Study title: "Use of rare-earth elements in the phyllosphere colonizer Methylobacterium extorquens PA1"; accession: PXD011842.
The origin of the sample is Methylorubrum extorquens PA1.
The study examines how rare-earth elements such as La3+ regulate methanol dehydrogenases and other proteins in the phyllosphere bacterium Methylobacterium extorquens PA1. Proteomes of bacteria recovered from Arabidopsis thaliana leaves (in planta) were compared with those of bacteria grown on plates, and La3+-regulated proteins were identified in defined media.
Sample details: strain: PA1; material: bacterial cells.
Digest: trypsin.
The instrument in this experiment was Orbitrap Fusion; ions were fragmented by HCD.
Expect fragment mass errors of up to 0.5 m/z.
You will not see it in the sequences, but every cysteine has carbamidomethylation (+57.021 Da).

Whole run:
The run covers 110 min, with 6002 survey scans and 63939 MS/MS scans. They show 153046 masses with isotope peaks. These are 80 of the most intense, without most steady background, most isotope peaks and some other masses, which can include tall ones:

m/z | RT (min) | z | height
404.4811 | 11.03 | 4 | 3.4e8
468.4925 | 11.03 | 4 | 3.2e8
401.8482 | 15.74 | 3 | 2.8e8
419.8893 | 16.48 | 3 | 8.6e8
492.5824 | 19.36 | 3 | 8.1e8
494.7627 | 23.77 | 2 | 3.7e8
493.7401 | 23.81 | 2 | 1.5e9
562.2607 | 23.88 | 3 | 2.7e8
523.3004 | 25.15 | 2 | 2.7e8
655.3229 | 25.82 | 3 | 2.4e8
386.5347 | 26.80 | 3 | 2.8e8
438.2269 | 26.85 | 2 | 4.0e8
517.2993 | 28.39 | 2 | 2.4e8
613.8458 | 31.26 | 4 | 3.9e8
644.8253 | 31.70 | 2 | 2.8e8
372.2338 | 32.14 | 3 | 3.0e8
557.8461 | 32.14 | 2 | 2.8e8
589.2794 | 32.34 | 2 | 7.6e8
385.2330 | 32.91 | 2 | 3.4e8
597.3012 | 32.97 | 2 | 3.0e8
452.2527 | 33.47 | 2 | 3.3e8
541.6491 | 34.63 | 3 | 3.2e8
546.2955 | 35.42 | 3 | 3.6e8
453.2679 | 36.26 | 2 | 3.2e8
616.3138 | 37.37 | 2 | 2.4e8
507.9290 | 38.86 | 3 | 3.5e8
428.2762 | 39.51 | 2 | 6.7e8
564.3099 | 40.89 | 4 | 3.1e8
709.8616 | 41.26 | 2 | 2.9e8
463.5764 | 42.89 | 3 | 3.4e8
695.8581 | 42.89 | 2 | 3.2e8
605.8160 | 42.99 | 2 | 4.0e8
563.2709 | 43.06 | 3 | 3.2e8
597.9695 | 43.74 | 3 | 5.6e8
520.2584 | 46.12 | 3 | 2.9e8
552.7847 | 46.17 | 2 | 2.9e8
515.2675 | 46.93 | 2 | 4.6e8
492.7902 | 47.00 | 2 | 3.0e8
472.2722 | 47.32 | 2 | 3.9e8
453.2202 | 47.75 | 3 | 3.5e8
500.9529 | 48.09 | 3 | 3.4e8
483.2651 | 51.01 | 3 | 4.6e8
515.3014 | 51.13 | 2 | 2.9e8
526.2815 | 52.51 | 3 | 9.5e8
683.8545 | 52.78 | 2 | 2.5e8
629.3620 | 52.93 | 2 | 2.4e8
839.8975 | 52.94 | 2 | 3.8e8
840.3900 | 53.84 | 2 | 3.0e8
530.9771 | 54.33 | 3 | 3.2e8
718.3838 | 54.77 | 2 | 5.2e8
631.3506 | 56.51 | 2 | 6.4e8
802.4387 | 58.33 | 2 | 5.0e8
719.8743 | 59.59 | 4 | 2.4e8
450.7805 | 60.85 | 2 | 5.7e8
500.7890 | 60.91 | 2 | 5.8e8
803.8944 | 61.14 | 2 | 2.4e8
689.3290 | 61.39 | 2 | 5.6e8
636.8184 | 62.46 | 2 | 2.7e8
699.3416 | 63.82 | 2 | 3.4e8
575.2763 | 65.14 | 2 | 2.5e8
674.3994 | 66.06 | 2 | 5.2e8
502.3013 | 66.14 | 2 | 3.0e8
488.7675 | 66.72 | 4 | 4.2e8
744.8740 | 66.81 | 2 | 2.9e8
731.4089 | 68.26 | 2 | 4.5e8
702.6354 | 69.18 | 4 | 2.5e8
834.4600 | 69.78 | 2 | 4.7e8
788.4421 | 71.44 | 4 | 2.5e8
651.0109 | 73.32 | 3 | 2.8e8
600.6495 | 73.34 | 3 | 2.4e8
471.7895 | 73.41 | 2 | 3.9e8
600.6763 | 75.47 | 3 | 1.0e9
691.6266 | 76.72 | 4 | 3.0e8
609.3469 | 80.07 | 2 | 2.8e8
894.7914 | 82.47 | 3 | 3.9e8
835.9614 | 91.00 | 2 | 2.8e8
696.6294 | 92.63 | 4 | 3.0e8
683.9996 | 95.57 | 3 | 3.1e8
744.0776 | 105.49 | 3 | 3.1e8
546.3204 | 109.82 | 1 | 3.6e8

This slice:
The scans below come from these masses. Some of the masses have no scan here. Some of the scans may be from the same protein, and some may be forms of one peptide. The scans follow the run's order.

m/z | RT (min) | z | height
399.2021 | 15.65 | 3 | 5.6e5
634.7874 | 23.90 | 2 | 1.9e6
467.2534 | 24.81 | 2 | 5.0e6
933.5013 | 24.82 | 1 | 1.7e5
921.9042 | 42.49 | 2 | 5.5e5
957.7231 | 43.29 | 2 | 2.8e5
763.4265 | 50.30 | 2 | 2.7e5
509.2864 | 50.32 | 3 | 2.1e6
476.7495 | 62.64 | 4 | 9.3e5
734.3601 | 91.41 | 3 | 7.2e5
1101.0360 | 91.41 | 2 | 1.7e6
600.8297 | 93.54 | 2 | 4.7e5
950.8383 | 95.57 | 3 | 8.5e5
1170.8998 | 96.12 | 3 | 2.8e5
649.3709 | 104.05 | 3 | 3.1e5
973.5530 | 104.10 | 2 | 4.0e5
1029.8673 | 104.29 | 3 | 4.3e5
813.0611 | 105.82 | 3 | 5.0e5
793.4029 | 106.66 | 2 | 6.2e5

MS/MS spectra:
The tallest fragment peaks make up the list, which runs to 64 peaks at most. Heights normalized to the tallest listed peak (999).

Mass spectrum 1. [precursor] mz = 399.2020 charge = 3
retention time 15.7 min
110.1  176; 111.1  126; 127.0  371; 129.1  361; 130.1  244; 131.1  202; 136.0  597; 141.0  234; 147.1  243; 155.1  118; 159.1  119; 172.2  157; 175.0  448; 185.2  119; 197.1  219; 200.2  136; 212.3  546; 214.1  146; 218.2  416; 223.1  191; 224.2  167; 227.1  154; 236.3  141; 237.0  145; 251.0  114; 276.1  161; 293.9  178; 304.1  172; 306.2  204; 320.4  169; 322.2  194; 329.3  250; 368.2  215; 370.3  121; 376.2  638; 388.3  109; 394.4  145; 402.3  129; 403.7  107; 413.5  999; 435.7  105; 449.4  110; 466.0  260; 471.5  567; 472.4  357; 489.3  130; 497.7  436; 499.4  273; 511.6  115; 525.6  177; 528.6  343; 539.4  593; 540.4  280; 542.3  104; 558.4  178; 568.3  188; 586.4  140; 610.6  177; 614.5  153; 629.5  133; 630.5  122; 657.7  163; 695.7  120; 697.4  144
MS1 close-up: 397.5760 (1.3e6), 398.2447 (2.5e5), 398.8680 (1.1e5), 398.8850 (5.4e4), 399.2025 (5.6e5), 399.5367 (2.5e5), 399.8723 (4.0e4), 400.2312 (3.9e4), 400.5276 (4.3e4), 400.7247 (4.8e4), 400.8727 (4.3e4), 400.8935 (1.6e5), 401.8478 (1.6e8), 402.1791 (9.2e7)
Identified fragments: 147.1 y1; 218.2 y2; 376.2 y4; 539.4 y5; 697.4 y7; 214.1 b2; 368.2 b4; 293.9 b6++; 329.3 b7++; 525.6 b11++; 129.1 y1-H2O; 200.2 y2-H2O; 197.1 b2-NH3; 568.3 b6-H2O; 136.0 imm Y; 540.4 y5 isotope
Best candidate: GRPGMSAYSAAK - 99%
Source protein: Short-chain dehydrogenase (BK022_02430, A0A1S1PDA8, Methylorubrum extorquens)

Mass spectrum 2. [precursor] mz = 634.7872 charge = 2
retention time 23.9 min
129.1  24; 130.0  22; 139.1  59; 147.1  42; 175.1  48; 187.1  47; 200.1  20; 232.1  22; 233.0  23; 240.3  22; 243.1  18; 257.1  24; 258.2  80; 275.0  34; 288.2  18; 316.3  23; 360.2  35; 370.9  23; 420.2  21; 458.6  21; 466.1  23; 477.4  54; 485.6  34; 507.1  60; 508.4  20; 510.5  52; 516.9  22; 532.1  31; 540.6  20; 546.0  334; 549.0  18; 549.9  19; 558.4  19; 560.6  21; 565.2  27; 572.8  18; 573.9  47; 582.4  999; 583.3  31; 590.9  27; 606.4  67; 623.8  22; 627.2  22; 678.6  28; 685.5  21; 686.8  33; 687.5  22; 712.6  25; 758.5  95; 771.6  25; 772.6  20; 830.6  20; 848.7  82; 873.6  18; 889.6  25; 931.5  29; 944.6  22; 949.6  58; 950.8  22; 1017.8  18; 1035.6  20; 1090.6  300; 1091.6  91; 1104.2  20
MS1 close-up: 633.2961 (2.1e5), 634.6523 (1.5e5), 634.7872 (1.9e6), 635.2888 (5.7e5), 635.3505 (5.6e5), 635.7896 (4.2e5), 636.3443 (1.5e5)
Identified fragments: nothing assigned
Best candidate: unknown

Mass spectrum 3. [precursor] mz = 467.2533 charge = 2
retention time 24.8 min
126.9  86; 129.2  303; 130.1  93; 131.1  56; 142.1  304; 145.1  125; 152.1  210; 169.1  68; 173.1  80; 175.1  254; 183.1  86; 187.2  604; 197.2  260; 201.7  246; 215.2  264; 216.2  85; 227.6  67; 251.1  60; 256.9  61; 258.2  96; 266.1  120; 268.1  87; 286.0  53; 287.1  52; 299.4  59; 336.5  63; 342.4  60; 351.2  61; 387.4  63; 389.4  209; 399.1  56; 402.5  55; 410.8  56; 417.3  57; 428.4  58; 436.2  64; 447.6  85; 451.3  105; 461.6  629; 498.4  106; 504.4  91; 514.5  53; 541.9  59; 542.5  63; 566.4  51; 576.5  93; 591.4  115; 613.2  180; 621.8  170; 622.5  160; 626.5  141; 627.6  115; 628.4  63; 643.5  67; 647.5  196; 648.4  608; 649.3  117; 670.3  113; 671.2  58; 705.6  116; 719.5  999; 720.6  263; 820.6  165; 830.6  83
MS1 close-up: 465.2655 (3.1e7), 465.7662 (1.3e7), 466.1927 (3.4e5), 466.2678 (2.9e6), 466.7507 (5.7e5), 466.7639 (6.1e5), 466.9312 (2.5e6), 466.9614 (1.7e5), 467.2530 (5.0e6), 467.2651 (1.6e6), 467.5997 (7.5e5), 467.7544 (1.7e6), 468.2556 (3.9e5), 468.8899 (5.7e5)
Identified fragments: 175.1 y1; 389.4 y3; 504.4 y4; 591.4 y5; 648.4 y6; 719.5 y7; 820.6 y8; 410.8 y8++; 215.2 b2; 197.2 b2-H2O; 268.1 b3-H2O; 187.2 a2; 258.2 a3; 649.3 y6 isotope; 720.6 y7 isotope
Best candidate: LTAGSDTLR - 98%
Source protein: Flagellin (KEC54_07050, A0A2N9AVT2, Methylorubrum extorquens)

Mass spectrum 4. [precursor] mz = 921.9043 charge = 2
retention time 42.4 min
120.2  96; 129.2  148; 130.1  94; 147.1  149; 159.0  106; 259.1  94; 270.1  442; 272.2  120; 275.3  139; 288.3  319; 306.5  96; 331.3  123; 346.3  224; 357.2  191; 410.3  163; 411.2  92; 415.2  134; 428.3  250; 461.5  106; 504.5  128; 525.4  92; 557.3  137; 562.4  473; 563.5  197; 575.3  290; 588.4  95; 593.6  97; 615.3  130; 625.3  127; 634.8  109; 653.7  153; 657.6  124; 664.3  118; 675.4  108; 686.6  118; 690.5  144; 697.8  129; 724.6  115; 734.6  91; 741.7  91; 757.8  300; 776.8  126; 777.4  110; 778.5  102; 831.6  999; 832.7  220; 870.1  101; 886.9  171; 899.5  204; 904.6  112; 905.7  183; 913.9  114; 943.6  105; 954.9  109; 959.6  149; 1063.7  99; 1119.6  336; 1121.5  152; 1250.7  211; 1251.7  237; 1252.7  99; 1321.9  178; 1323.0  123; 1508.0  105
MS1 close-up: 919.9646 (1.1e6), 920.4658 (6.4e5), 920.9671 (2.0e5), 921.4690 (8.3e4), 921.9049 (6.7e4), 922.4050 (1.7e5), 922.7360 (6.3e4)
Identified fragments: 147.1 y1; 275.3 y2; 346.3 y3; 562.4 y5; 734.6 y7; 831.6 y8; 959.6 y9; 1119.6 y10; 1250.7 y11; 288.3 b3; 270.1 b3-H2O; 575.3 b6-H2O; 120.2 imm F; 563.5 y5 isotope; 832.7 y8 isotope
Best candidate: ASEFSAMCQPTASEAQK - 99%
Source protein: Rap1a immunity protein domain-containing protein (KEC54_00480, A0AAX3WMD5, Methylorubrum extorquens)

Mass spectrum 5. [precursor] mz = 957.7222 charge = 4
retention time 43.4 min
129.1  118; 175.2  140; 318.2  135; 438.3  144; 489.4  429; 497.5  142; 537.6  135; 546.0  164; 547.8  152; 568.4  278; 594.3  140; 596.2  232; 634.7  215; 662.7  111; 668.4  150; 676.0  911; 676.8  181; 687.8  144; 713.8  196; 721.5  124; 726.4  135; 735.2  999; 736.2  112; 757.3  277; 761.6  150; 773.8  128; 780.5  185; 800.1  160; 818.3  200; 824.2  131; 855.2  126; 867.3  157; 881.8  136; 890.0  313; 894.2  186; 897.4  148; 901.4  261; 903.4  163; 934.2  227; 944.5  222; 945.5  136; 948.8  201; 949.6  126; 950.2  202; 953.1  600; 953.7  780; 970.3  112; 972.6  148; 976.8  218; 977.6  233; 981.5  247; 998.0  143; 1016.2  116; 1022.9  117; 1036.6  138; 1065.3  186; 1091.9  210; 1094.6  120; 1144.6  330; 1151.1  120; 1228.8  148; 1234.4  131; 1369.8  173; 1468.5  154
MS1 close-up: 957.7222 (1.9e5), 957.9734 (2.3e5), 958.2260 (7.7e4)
Identified fragments: nothing assigned
Best candidate: not identified

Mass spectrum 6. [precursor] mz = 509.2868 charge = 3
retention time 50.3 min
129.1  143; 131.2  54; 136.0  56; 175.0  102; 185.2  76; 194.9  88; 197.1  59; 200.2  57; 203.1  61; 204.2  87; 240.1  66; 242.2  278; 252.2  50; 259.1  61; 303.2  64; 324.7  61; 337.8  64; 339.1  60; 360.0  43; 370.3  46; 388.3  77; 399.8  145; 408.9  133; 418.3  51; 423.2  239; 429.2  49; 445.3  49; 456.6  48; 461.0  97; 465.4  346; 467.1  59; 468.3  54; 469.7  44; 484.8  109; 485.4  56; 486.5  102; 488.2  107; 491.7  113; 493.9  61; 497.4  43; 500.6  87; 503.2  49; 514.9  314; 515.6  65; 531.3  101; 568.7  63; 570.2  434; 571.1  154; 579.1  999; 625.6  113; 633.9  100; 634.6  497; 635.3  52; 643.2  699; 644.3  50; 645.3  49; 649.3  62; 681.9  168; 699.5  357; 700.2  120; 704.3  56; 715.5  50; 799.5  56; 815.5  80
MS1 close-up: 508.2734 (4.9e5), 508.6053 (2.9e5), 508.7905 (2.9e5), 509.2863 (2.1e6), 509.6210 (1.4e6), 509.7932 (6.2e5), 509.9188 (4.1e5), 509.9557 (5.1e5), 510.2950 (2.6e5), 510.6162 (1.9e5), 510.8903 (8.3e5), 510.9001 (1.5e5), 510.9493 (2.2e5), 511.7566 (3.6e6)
Identified fragments: 175.0 y1; 388.3 y3; 194.9 y3++; 408.9 y7++; 465.4 y8++; 514.9 y9++; 579.1 y10++; 643.2 y11++; 699.5 y12++; 129.1 b2; 242.2 b3; 570.2 b11++; 399.8 y7-H2O++; 633.9 y11-H2O++
Best candidate: GALQQVLVVDDGRR - 99%
Source protein: Response regulatory domain-containing protein (BK022_15055, A0A1S1P7Z8, Methylorubrum extorquens)

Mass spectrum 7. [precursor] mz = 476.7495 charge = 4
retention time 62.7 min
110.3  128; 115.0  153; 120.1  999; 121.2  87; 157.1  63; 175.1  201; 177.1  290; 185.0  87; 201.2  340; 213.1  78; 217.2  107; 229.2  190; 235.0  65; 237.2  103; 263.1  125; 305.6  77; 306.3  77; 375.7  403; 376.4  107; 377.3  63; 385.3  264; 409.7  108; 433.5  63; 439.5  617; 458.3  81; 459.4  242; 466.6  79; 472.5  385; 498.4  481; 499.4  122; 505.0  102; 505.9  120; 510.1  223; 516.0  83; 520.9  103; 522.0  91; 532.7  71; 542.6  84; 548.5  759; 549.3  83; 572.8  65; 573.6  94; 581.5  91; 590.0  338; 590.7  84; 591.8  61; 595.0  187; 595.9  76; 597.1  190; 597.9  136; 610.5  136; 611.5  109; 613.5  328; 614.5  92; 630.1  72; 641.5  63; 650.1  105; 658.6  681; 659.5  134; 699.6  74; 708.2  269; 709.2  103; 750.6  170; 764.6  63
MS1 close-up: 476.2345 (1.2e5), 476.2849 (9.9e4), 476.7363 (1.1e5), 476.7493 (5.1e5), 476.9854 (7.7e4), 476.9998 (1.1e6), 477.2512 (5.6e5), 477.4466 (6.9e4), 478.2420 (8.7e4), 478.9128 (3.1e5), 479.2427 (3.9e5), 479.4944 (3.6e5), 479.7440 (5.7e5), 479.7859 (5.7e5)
Identified fragments: 175.1 y1; 385.3 y3; 498.4 y4; 613.5 y5; 750.6 y6; 375.7 y6++; 590.0 y10++; 658.6 y11++; 439.5 y11+++; 708.2 y12++; 764.6 y13++; 548.5 y14+++; 115.0 b2; 157.1 y1-H2O; 110.3 imm H; 120.1 imm F; 499.4 y4 isotope; 614.5 y5 isotope
Best candidate: GGFDIVHNNSLHDLPLR - 99%
Source protein: Putative glycosyl transferase (TK0001_4891, A0A2N9AVW2, Methylorubrum extorquens)

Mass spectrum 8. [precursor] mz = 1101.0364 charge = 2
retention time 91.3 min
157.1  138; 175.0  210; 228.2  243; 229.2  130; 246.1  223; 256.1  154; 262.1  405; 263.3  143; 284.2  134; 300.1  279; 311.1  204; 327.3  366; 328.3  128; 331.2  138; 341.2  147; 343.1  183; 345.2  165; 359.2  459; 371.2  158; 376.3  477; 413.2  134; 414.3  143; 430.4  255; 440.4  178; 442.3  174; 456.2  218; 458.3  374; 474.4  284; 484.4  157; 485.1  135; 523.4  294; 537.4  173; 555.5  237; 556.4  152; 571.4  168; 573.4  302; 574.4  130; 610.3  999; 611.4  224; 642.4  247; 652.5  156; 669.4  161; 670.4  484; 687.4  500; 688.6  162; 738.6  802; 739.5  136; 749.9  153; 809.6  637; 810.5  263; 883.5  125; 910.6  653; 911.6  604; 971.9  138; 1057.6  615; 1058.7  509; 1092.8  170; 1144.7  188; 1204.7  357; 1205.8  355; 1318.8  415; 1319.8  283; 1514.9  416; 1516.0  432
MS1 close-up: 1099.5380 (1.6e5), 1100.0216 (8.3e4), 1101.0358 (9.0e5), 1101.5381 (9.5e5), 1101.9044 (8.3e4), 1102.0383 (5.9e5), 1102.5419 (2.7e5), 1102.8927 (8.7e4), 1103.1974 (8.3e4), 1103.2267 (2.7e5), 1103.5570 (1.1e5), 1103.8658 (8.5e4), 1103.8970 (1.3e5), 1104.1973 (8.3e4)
Identified fragments: 376.3 y3; 523.4 y4; 610.3 y5; 738.6 y6; 809.6 y7; 910.6 y8; 1057.6 y9; 1204.7 y10; 1318.8 y11; 1514.9 y13; 345.2 b4; 458.3 b5; 573.4 b6; 687.4 b7; 883.5 b9; 1144.7 b11; 327.3 b4-H2O; 440.4 b5-H2O; 555.5 b6-H2O; 669.4 b7-H2O; 670.4 b7-NH3; 246.1 a3; 430.4 a5; 574.4 b6 isotope; 611.4 y5 isotope; 688.6 b7 isotope; 739.5 y6 isotope; 810.5 y7 isotope; 1058.7 y9 isotope; 1319.8 y11 isotope; 1516.0 y13 isotope
Best candidate: VSSALDNPVNFFTAQSFNSR - 99%
Source protein: Flagellin (KEC54_07050, A0A2N9AVT2, Methylorubrum extorquens)

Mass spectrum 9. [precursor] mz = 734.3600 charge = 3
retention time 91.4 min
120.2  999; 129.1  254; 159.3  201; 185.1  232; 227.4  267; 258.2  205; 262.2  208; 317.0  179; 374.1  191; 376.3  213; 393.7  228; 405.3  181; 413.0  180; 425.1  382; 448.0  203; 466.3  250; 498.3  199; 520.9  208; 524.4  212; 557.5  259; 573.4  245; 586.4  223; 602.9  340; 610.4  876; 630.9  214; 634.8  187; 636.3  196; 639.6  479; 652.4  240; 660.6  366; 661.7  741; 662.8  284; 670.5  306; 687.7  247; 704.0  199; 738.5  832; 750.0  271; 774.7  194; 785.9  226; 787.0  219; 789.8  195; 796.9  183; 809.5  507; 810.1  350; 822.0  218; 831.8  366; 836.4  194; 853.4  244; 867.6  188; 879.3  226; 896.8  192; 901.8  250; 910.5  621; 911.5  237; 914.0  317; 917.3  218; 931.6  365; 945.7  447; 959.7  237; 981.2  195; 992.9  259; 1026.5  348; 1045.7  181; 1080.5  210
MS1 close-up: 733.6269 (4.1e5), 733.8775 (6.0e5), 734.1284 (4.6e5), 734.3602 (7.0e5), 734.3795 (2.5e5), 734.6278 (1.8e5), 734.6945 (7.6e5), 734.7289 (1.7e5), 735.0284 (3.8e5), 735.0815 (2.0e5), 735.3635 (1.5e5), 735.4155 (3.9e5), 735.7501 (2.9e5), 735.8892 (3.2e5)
The same neutral mass as scan 8, at another charge and at about the same time. The peaks in common include that scan's b6, y3, y5, y6, y7 and y8.
Identified fragments: 262.2 y2; 376.3 y3; 610.4 y5; 738.5 y6; 809.5 y7; 405.3 y7++; 910.5 y8; 602.9 y10++; 573.4 b6; 159.3 a2; 120.2 imm F; 911.5 y8 isotope
Best candidate: VSSALDNPVNFFTAQSFNSR - 90%
Source protein: Flagellin (KEC54_07050, A0A2N9AVT2, Methylorubrum extorquens)

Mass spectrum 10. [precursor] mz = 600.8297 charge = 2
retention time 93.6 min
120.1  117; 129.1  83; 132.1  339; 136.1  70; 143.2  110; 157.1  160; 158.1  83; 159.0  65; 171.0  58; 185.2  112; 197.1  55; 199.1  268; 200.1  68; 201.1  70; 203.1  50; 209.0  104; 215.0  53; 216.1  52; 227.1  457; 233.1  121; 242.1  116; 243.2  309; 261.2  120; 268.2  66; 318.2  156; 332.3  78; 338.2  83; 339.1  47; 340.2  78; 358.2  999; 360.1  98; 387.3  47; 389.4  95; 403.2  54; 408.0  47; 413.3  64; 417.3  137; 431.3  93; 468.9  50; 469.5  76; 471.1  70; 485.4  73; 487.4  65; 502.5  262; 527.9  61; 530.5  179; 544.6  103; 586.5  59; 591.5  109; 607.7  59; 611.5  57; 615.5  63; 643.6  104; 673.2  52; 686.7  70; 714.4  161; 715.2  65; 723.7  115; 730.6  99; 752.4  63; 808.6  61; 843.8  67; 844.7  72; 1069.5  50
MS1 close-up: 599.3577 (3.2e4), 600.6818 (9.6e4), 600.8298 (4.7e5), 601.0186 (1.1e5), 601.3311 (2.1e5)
Identified fragments: 132.1 y1; 261.2 y2; 358.2 y3; 487.4 y4; 171.0 b2; 268.2 b3; 431.3 b4; 530.5 b5; 714.4 b7; 243.2 y2-H2O; 340.2 y3-H2O; 752.4 y7-H2O; 413.3 b4-H2O; 143.2 a2; 403.2 a4; 615.5 a6; 136.1 imm Y
Best candidate: IGPYVLAEPEL - 99%
Source protein: Response regulatory domain-containing protein (BK022_15055, A0A1S1P7Z8, Methylorubrum extorquens)

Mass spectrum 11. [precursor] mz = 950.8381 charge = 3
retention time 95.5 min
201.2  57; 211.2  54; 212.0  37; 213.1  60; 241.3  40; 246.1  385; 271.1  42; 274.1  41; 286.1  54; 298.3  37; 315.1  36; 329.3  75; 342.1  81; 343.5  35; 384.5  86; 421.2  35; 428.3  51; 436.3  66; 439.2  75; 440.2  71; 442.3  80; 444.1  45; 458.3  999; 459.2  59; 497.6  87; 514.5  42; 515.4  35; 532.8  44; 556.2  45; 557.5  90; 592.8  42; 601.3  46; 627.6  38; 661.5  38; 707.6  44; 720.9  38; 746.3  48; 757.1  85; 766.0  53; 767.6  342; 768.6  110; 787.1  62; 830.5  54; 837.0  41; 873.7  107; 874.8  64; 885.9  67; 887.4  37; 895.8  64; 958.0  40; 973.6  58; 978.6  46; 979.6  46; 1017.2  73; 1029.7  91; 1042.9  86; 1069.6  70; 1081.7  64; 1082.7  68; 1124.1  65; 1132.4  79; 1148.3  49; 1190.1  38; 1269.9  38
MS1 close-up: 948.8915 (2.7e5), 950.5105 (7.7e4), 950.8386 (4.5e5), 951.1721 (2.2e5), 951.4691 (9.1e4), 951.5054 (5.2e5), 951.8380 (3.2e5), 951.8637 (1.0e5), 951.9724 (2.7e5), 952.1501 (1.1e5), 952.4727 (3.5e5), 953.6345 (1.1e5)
Identified fragments: 246.1 y2; 458.3 y4; 557.5 y5; 767.6 y7; 384.5 y7++; 1081.7 y9; 887.4 b9; 757.1 b16++; 978.6 b19++; 1042.9 b20++; 1029.7 a11; 459.2 y4 isotope; 768.6 y7 isotope
Best candidate: AAKPGMIFAAVSPSLAQEWQPLVPDAR - 90%
Source protein: Putative glycosyl transferase (TK0001_4891, A0A2N9AVW2, Methylorubrum extorquens)

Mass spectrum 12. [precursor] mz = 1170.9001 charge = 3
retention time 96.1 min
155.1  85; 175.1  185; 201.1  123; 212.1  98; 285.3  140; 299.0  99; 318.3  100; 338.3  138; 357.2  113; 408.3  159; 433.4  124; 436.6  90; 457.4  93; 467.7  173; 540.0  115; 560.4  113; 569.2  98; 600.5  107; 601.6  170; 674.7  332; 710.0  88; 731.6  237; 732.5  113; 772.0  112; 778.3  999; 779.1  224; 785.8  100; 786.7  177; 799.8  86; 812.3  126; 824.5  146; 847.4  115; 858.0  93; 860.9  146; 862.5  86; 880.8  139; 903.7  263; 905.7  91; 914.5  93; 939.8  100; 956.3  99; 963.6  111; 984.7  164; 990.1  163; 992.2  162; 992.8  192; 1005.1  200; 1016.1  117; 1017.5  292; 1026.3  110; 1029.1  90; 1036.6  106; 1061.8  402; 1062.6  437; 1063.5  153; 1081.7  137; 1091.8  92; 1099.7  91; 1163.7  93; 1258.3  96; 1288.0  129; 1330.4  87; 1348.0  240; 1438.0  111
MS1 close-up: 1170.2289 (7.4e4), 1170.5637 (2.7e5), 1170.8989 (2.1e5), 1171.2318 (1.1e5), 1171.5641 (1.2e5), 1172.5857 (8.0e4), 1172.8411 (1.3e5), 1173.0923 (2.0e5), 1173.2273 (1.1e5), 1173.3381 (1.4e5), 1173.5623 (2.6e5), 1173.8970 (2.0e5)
Identified fragments: 175.1 y1; 731.6 y6; 903.7 y8; 778.3 y15++; 956.3 y18++; 1061.8 y20++; 601.6 b6-H2O; 732.5 y6 isotope
Best candidate: VTLFASEGSDPALVPNPVCPPTGDALGDPVACER as its M+2 isotope - 45%
Source protein: Putative glycosyl transferase (TK0001_4891, A0A2N9AVW2, Methylorubrum extorquens), if the peptide is right

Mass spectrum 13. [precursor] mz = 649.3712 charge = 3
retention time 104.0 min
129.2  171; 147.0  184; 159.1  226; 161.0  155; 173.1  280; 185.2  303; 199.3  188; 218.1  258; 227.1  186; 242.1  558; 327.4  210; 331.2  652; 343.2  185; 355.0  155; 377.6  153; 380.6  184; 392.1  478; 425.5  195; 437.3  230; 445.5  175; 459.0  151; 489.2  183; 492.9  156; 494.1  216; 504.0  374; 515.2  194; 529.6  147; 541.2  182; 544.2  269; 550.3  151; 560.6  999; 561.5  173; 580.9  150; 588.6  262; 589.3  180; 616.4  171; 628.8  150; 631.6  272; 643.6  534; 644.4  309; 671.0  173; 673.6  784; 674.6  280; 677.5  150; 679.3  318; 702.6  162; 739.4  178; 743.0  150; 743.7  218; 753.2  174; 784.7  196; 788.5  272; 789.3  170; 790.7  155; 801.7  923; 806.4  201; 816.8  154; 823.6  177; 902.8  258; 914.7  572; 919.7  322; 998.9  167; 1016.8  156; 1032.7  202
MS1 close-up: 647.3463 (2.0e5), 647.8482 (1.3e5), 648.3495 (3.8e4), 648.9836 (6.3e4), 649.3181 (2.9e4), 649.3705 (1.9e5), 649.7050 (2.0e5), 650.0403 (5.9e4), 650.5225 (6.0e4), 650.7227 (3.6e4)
Identified fragments: 218.1 y2; 331.2 y3; 560.6 y5; 673.6 y6; 801.7 y7; 914.7 y8; 753.2 y13++; 185.2 b2; 806.4 b7; 919.7 b8; 1032.7 b9; 129.2 y1-H2O; 784.7 y7-NH3; 788.5 b7-H2O; 643.6 p-H2O+++; 561.5 y5 isotope; 674.6 y6 isotope
Best candidate: LAEQYNSLLIQITQLAK - 99%
Source protein: Flagellin (KEC54_07050, A0A2N9AVT2, Methylorubrum extorquens)

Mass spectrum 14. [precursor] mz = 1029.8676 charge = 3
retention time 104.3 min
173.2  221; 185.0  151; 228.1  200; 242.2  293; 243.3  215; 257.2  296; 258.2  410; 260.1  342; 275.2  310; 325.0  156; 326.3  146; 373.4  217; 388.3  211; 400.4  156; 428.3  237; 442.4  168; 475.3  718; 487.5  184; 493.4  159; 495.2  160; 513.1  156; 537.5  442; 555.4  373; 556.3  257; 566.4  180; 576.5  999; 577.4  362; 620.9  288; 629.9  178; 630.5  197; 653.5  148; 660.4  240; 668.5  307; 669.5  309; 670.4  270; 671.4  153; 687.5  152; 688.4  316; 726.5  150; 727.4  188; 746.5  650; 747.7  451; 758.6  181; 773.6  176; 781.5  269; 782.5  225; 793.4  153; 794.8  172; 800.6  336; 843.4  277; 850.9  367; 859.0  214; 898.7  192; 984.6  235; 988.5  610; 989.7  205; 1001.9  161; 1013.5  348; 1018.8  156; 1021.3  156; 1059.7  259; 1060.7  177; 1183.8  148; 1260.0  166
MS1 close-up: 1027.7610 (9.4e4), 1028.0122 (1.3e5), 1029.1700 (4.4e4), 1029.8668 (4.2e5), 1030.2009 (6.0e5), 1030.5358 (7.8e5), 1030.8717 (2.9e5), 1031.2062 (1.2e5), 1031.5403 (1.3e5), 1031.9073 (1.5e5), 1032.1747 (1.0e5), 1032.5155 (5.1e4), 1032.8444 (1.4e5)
Identified fragments: 275.2 y2; 388.3 y3; 475.3 y4; 576.5 y5; 746.5 y7; 988.5 y9; 1059.7 y10; 629.9 y12++; 260.1 b3; 687.5 b7; 859.0 b17++; 257.2 y2-H2O; 242.2 b3-H2O; 577.4 y5 isotope; 1060.7 y10 isotope
Best candidate: SGDLNSLLDSISN[Deamidated]GIQTIQAANQGITSIQK - 70%; SGDLNSLLDSISNGIQTIQAAN[Deamidated]QGITSIQK - 5%
The site of the modification is ambiguous.
Source protein: Flagellin (KEC54_07050, A0A2N9AVT2, Methylorubrum extorquens), if the peptide is right

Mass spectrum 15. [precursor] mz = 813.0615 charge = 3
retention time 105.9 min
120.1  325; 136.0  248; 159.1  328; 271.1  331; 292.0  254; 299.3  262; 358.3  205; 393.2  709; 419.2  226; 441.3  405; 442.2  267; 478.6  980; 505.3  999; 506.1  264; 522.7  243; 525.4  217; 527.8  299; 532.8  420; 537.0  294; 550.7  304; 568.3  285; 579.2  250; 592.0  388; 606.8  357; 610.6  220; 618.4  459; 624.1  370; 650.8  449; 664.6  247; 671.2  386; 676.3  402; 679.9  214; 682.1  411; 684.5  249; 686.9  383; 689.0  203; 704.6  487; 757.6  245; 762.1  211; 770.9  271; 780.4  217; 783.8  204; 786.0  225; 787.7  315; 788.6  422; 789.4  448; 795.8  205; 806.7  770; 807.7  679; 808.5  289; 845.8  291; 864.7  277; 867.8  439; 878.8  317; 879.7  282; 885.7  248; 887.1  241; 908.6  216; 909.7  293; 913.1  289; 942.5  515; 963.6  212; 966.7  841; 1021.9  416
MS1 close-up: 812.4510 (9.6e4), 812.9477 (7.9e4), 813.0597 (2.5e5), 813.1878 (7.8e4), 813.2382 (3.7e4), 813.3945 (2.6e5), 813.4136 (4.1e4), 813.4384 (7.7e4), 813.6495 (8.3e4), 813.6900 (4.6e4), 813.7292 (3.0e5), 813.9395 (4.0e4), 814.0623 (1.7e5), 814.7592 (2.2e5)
Identified fragments: 505.3 y5; 618.4 y6; 788.6 y8; 780.4 y16++; 966.7 y20++; 393.2 b3; 789.4 b7-H2O; 120.1 imm F
Best candidate: YDNLPGFADASADLAQAVLSEGGR - 90%
Source protein: 3-methylmercaptopropionyl-CoA dehydrogenase (KEC54_17895, A0AAX3WA21, Methylorubrum extorquens)

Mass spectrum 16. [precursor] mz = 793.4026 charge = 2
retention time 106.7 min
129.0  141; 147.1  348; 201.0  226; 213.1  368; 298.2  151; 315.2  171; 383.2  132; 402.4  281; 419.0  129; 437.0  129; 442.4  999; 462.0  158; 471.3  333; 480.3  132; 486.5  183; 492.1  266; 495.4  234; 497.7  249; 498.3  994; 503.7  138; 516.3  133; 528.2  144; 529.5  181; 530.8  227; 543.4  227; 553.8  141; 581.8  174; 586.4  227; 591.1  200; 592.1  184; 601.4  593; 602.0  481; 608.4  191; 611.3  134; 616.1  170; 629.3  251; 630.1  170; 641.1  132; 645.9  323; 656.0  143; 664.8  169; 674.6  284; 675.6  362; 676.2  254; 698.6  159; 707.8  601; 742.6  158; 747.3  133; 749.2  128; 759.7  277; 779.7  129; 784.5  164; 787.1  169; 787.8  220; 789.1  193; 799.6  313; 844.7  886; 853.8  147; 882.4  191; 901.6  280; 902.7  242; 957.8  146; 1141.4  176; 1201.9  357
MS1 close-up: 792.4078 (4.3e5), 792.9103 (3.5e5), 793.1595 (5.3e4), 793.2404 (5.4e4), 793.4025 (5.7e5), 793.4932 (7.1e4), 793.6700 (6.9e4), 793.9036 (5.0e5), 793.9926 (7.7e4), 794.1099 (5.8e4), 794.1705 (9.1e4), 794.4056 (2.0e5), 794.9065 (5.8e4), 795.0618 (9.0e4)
Identified fragments: 147.1 y1; 442.4 y4; 543.4 y5; 674.6 y6; 787.8 y7; 844.7 y8; 957.8 y9; 383.2 b4; 498.3 b5; 629.3 b6; 742.6 b7; 799.6 b8; 480.3 b5-H2O; 611.3 b6-H2O; 601.4 a6; 784.5 p-H2O++
Best candidate: [Gln->pyro-Glu]-QAAEDMLGLMTPVVK - 99%
Source protein: 3-methylmercaptopropionyl-CoA dehydrogenase (KEC54_17895, A0AAX3WA21, Methylorubrum extorquens)

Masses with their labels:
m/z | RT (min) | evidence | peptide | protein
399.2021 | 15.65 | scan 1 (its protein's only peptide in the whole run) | GRPGMSAYSAAK | Short-chain dehydrogenase (A0A1S1PDA8) (rests on one peptide)
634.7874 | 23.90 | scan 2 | unknown | -
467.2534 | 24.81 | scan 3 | LTAGSDTLR | Flagellin (A0A2N9AVT2)
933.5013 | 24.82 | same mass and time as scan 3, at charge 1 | LTAGSDTLR | Flagellin (A0A2N9AVT2)
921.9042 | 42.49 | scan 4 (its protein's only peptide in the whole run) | ASEFSAMCQPTASEAQK | Rap1a immunity protein domain-containing protein (A0AAX3WMD5) (rests on one peptide)
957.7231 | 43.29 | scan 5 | unknown | -
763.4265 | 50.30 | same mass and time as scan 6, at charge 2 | GALQQVLVVDDGRR | Response regulatory domain-containing protein (A0A1S1P7Z8)
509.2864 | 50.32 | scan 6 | GALQQVLVVDDGRR | Response regulatory domain-containing protein (A0A1S1P7Z8)
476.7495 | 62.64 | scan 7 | GGFDIVHNNSLHDLPLR | Putative glycosyl transferase (A0A2N9AVW2)
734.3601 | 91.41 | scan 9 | VSSALDNPVNFFTAQSFNSR | Flagellin (A0A2N9AVT2)
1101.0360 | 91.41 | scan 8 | VSSALDNPVNFFTAQSFNSR | Flagellin (A0A2N9AVT2)
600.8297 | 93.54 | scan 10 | IGPYVLAEPEL | Response regulatory domain-containing protein (A0A1S1P7Z8)
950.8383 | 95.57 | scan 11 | AAKPGMIFAAVSPSLAQEWQPLVPDAR | Putative glycosyl transferase (A0A2N9AVW2)
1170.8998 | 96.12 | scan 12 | VTLFASEGSDPALVPNPVCPPTGDALGDPVACER as its M+2 isotope (only a guess) | Putative glycosyl transferase (A0A2N9AVW2), if the peptide is right
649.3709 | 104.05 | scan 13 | LAEQYNSLLIQITQLAK | Flagellin (A0A2N9AVT2)
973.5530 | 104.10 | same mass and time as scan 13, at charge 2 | LAEQYNSLLIQITQLAK | Flagellin (A0A2N9AVT2)
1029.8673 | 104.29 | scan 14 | SGDLNSLLDSISN[Deamidated]GIQTIQAANQGITSIQK (uncertain) | Flagellin (A0A2N9AVT2), if the peptide is right
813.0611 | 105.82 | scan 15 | YDNLPGFADASADLAQAVLSEGGR | 3-methylmercaptopropionyl-CoA dehydrogenase (A0AAX3WA21)
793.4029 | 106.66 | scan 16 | [Gln->pyro-Glu]-QAAEDMLGLMTPVVK | 3-methylmercaptopropionyl-CoA dehydrogenase (A0AAX3WA21)

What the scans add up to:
- Scans 3, 8, 9 and 13: 3 peptides of Flagellin (KEC54_07050, A0A2N9AVT2, Methylorubrum extorquens). These scans cover residues 38-57, 225-241 and 316-324 of its 399 residues. Scan 14 may belong here too.
- Scans 6 and 10: 2 peptides of Response regulatory domain-containing protein (BK022_15055, A0A1S1P7Z8, Methylorubrum extorquens). These scans cover residues 2-15 and 103-113 of its 113 residues.
- Scans 7 and 11: 2 peptides of Putative glycosyl transferase (TK0001_4891, A0A2N9AVW2, Methylorubrum extorquens). These scans cover residues 93-109 and 136-162 of its 366 residues. Scan 12 may belong here too.
- Scans 15 and 16: 2 peptides of 3-methylmercaptopropionyl-CoA dehydrogenase (KEC54_17895, A0AAX3WA21, Methylorubrum extorquens). These scans cover residues 24-47 and 384-398 of its 596 residues.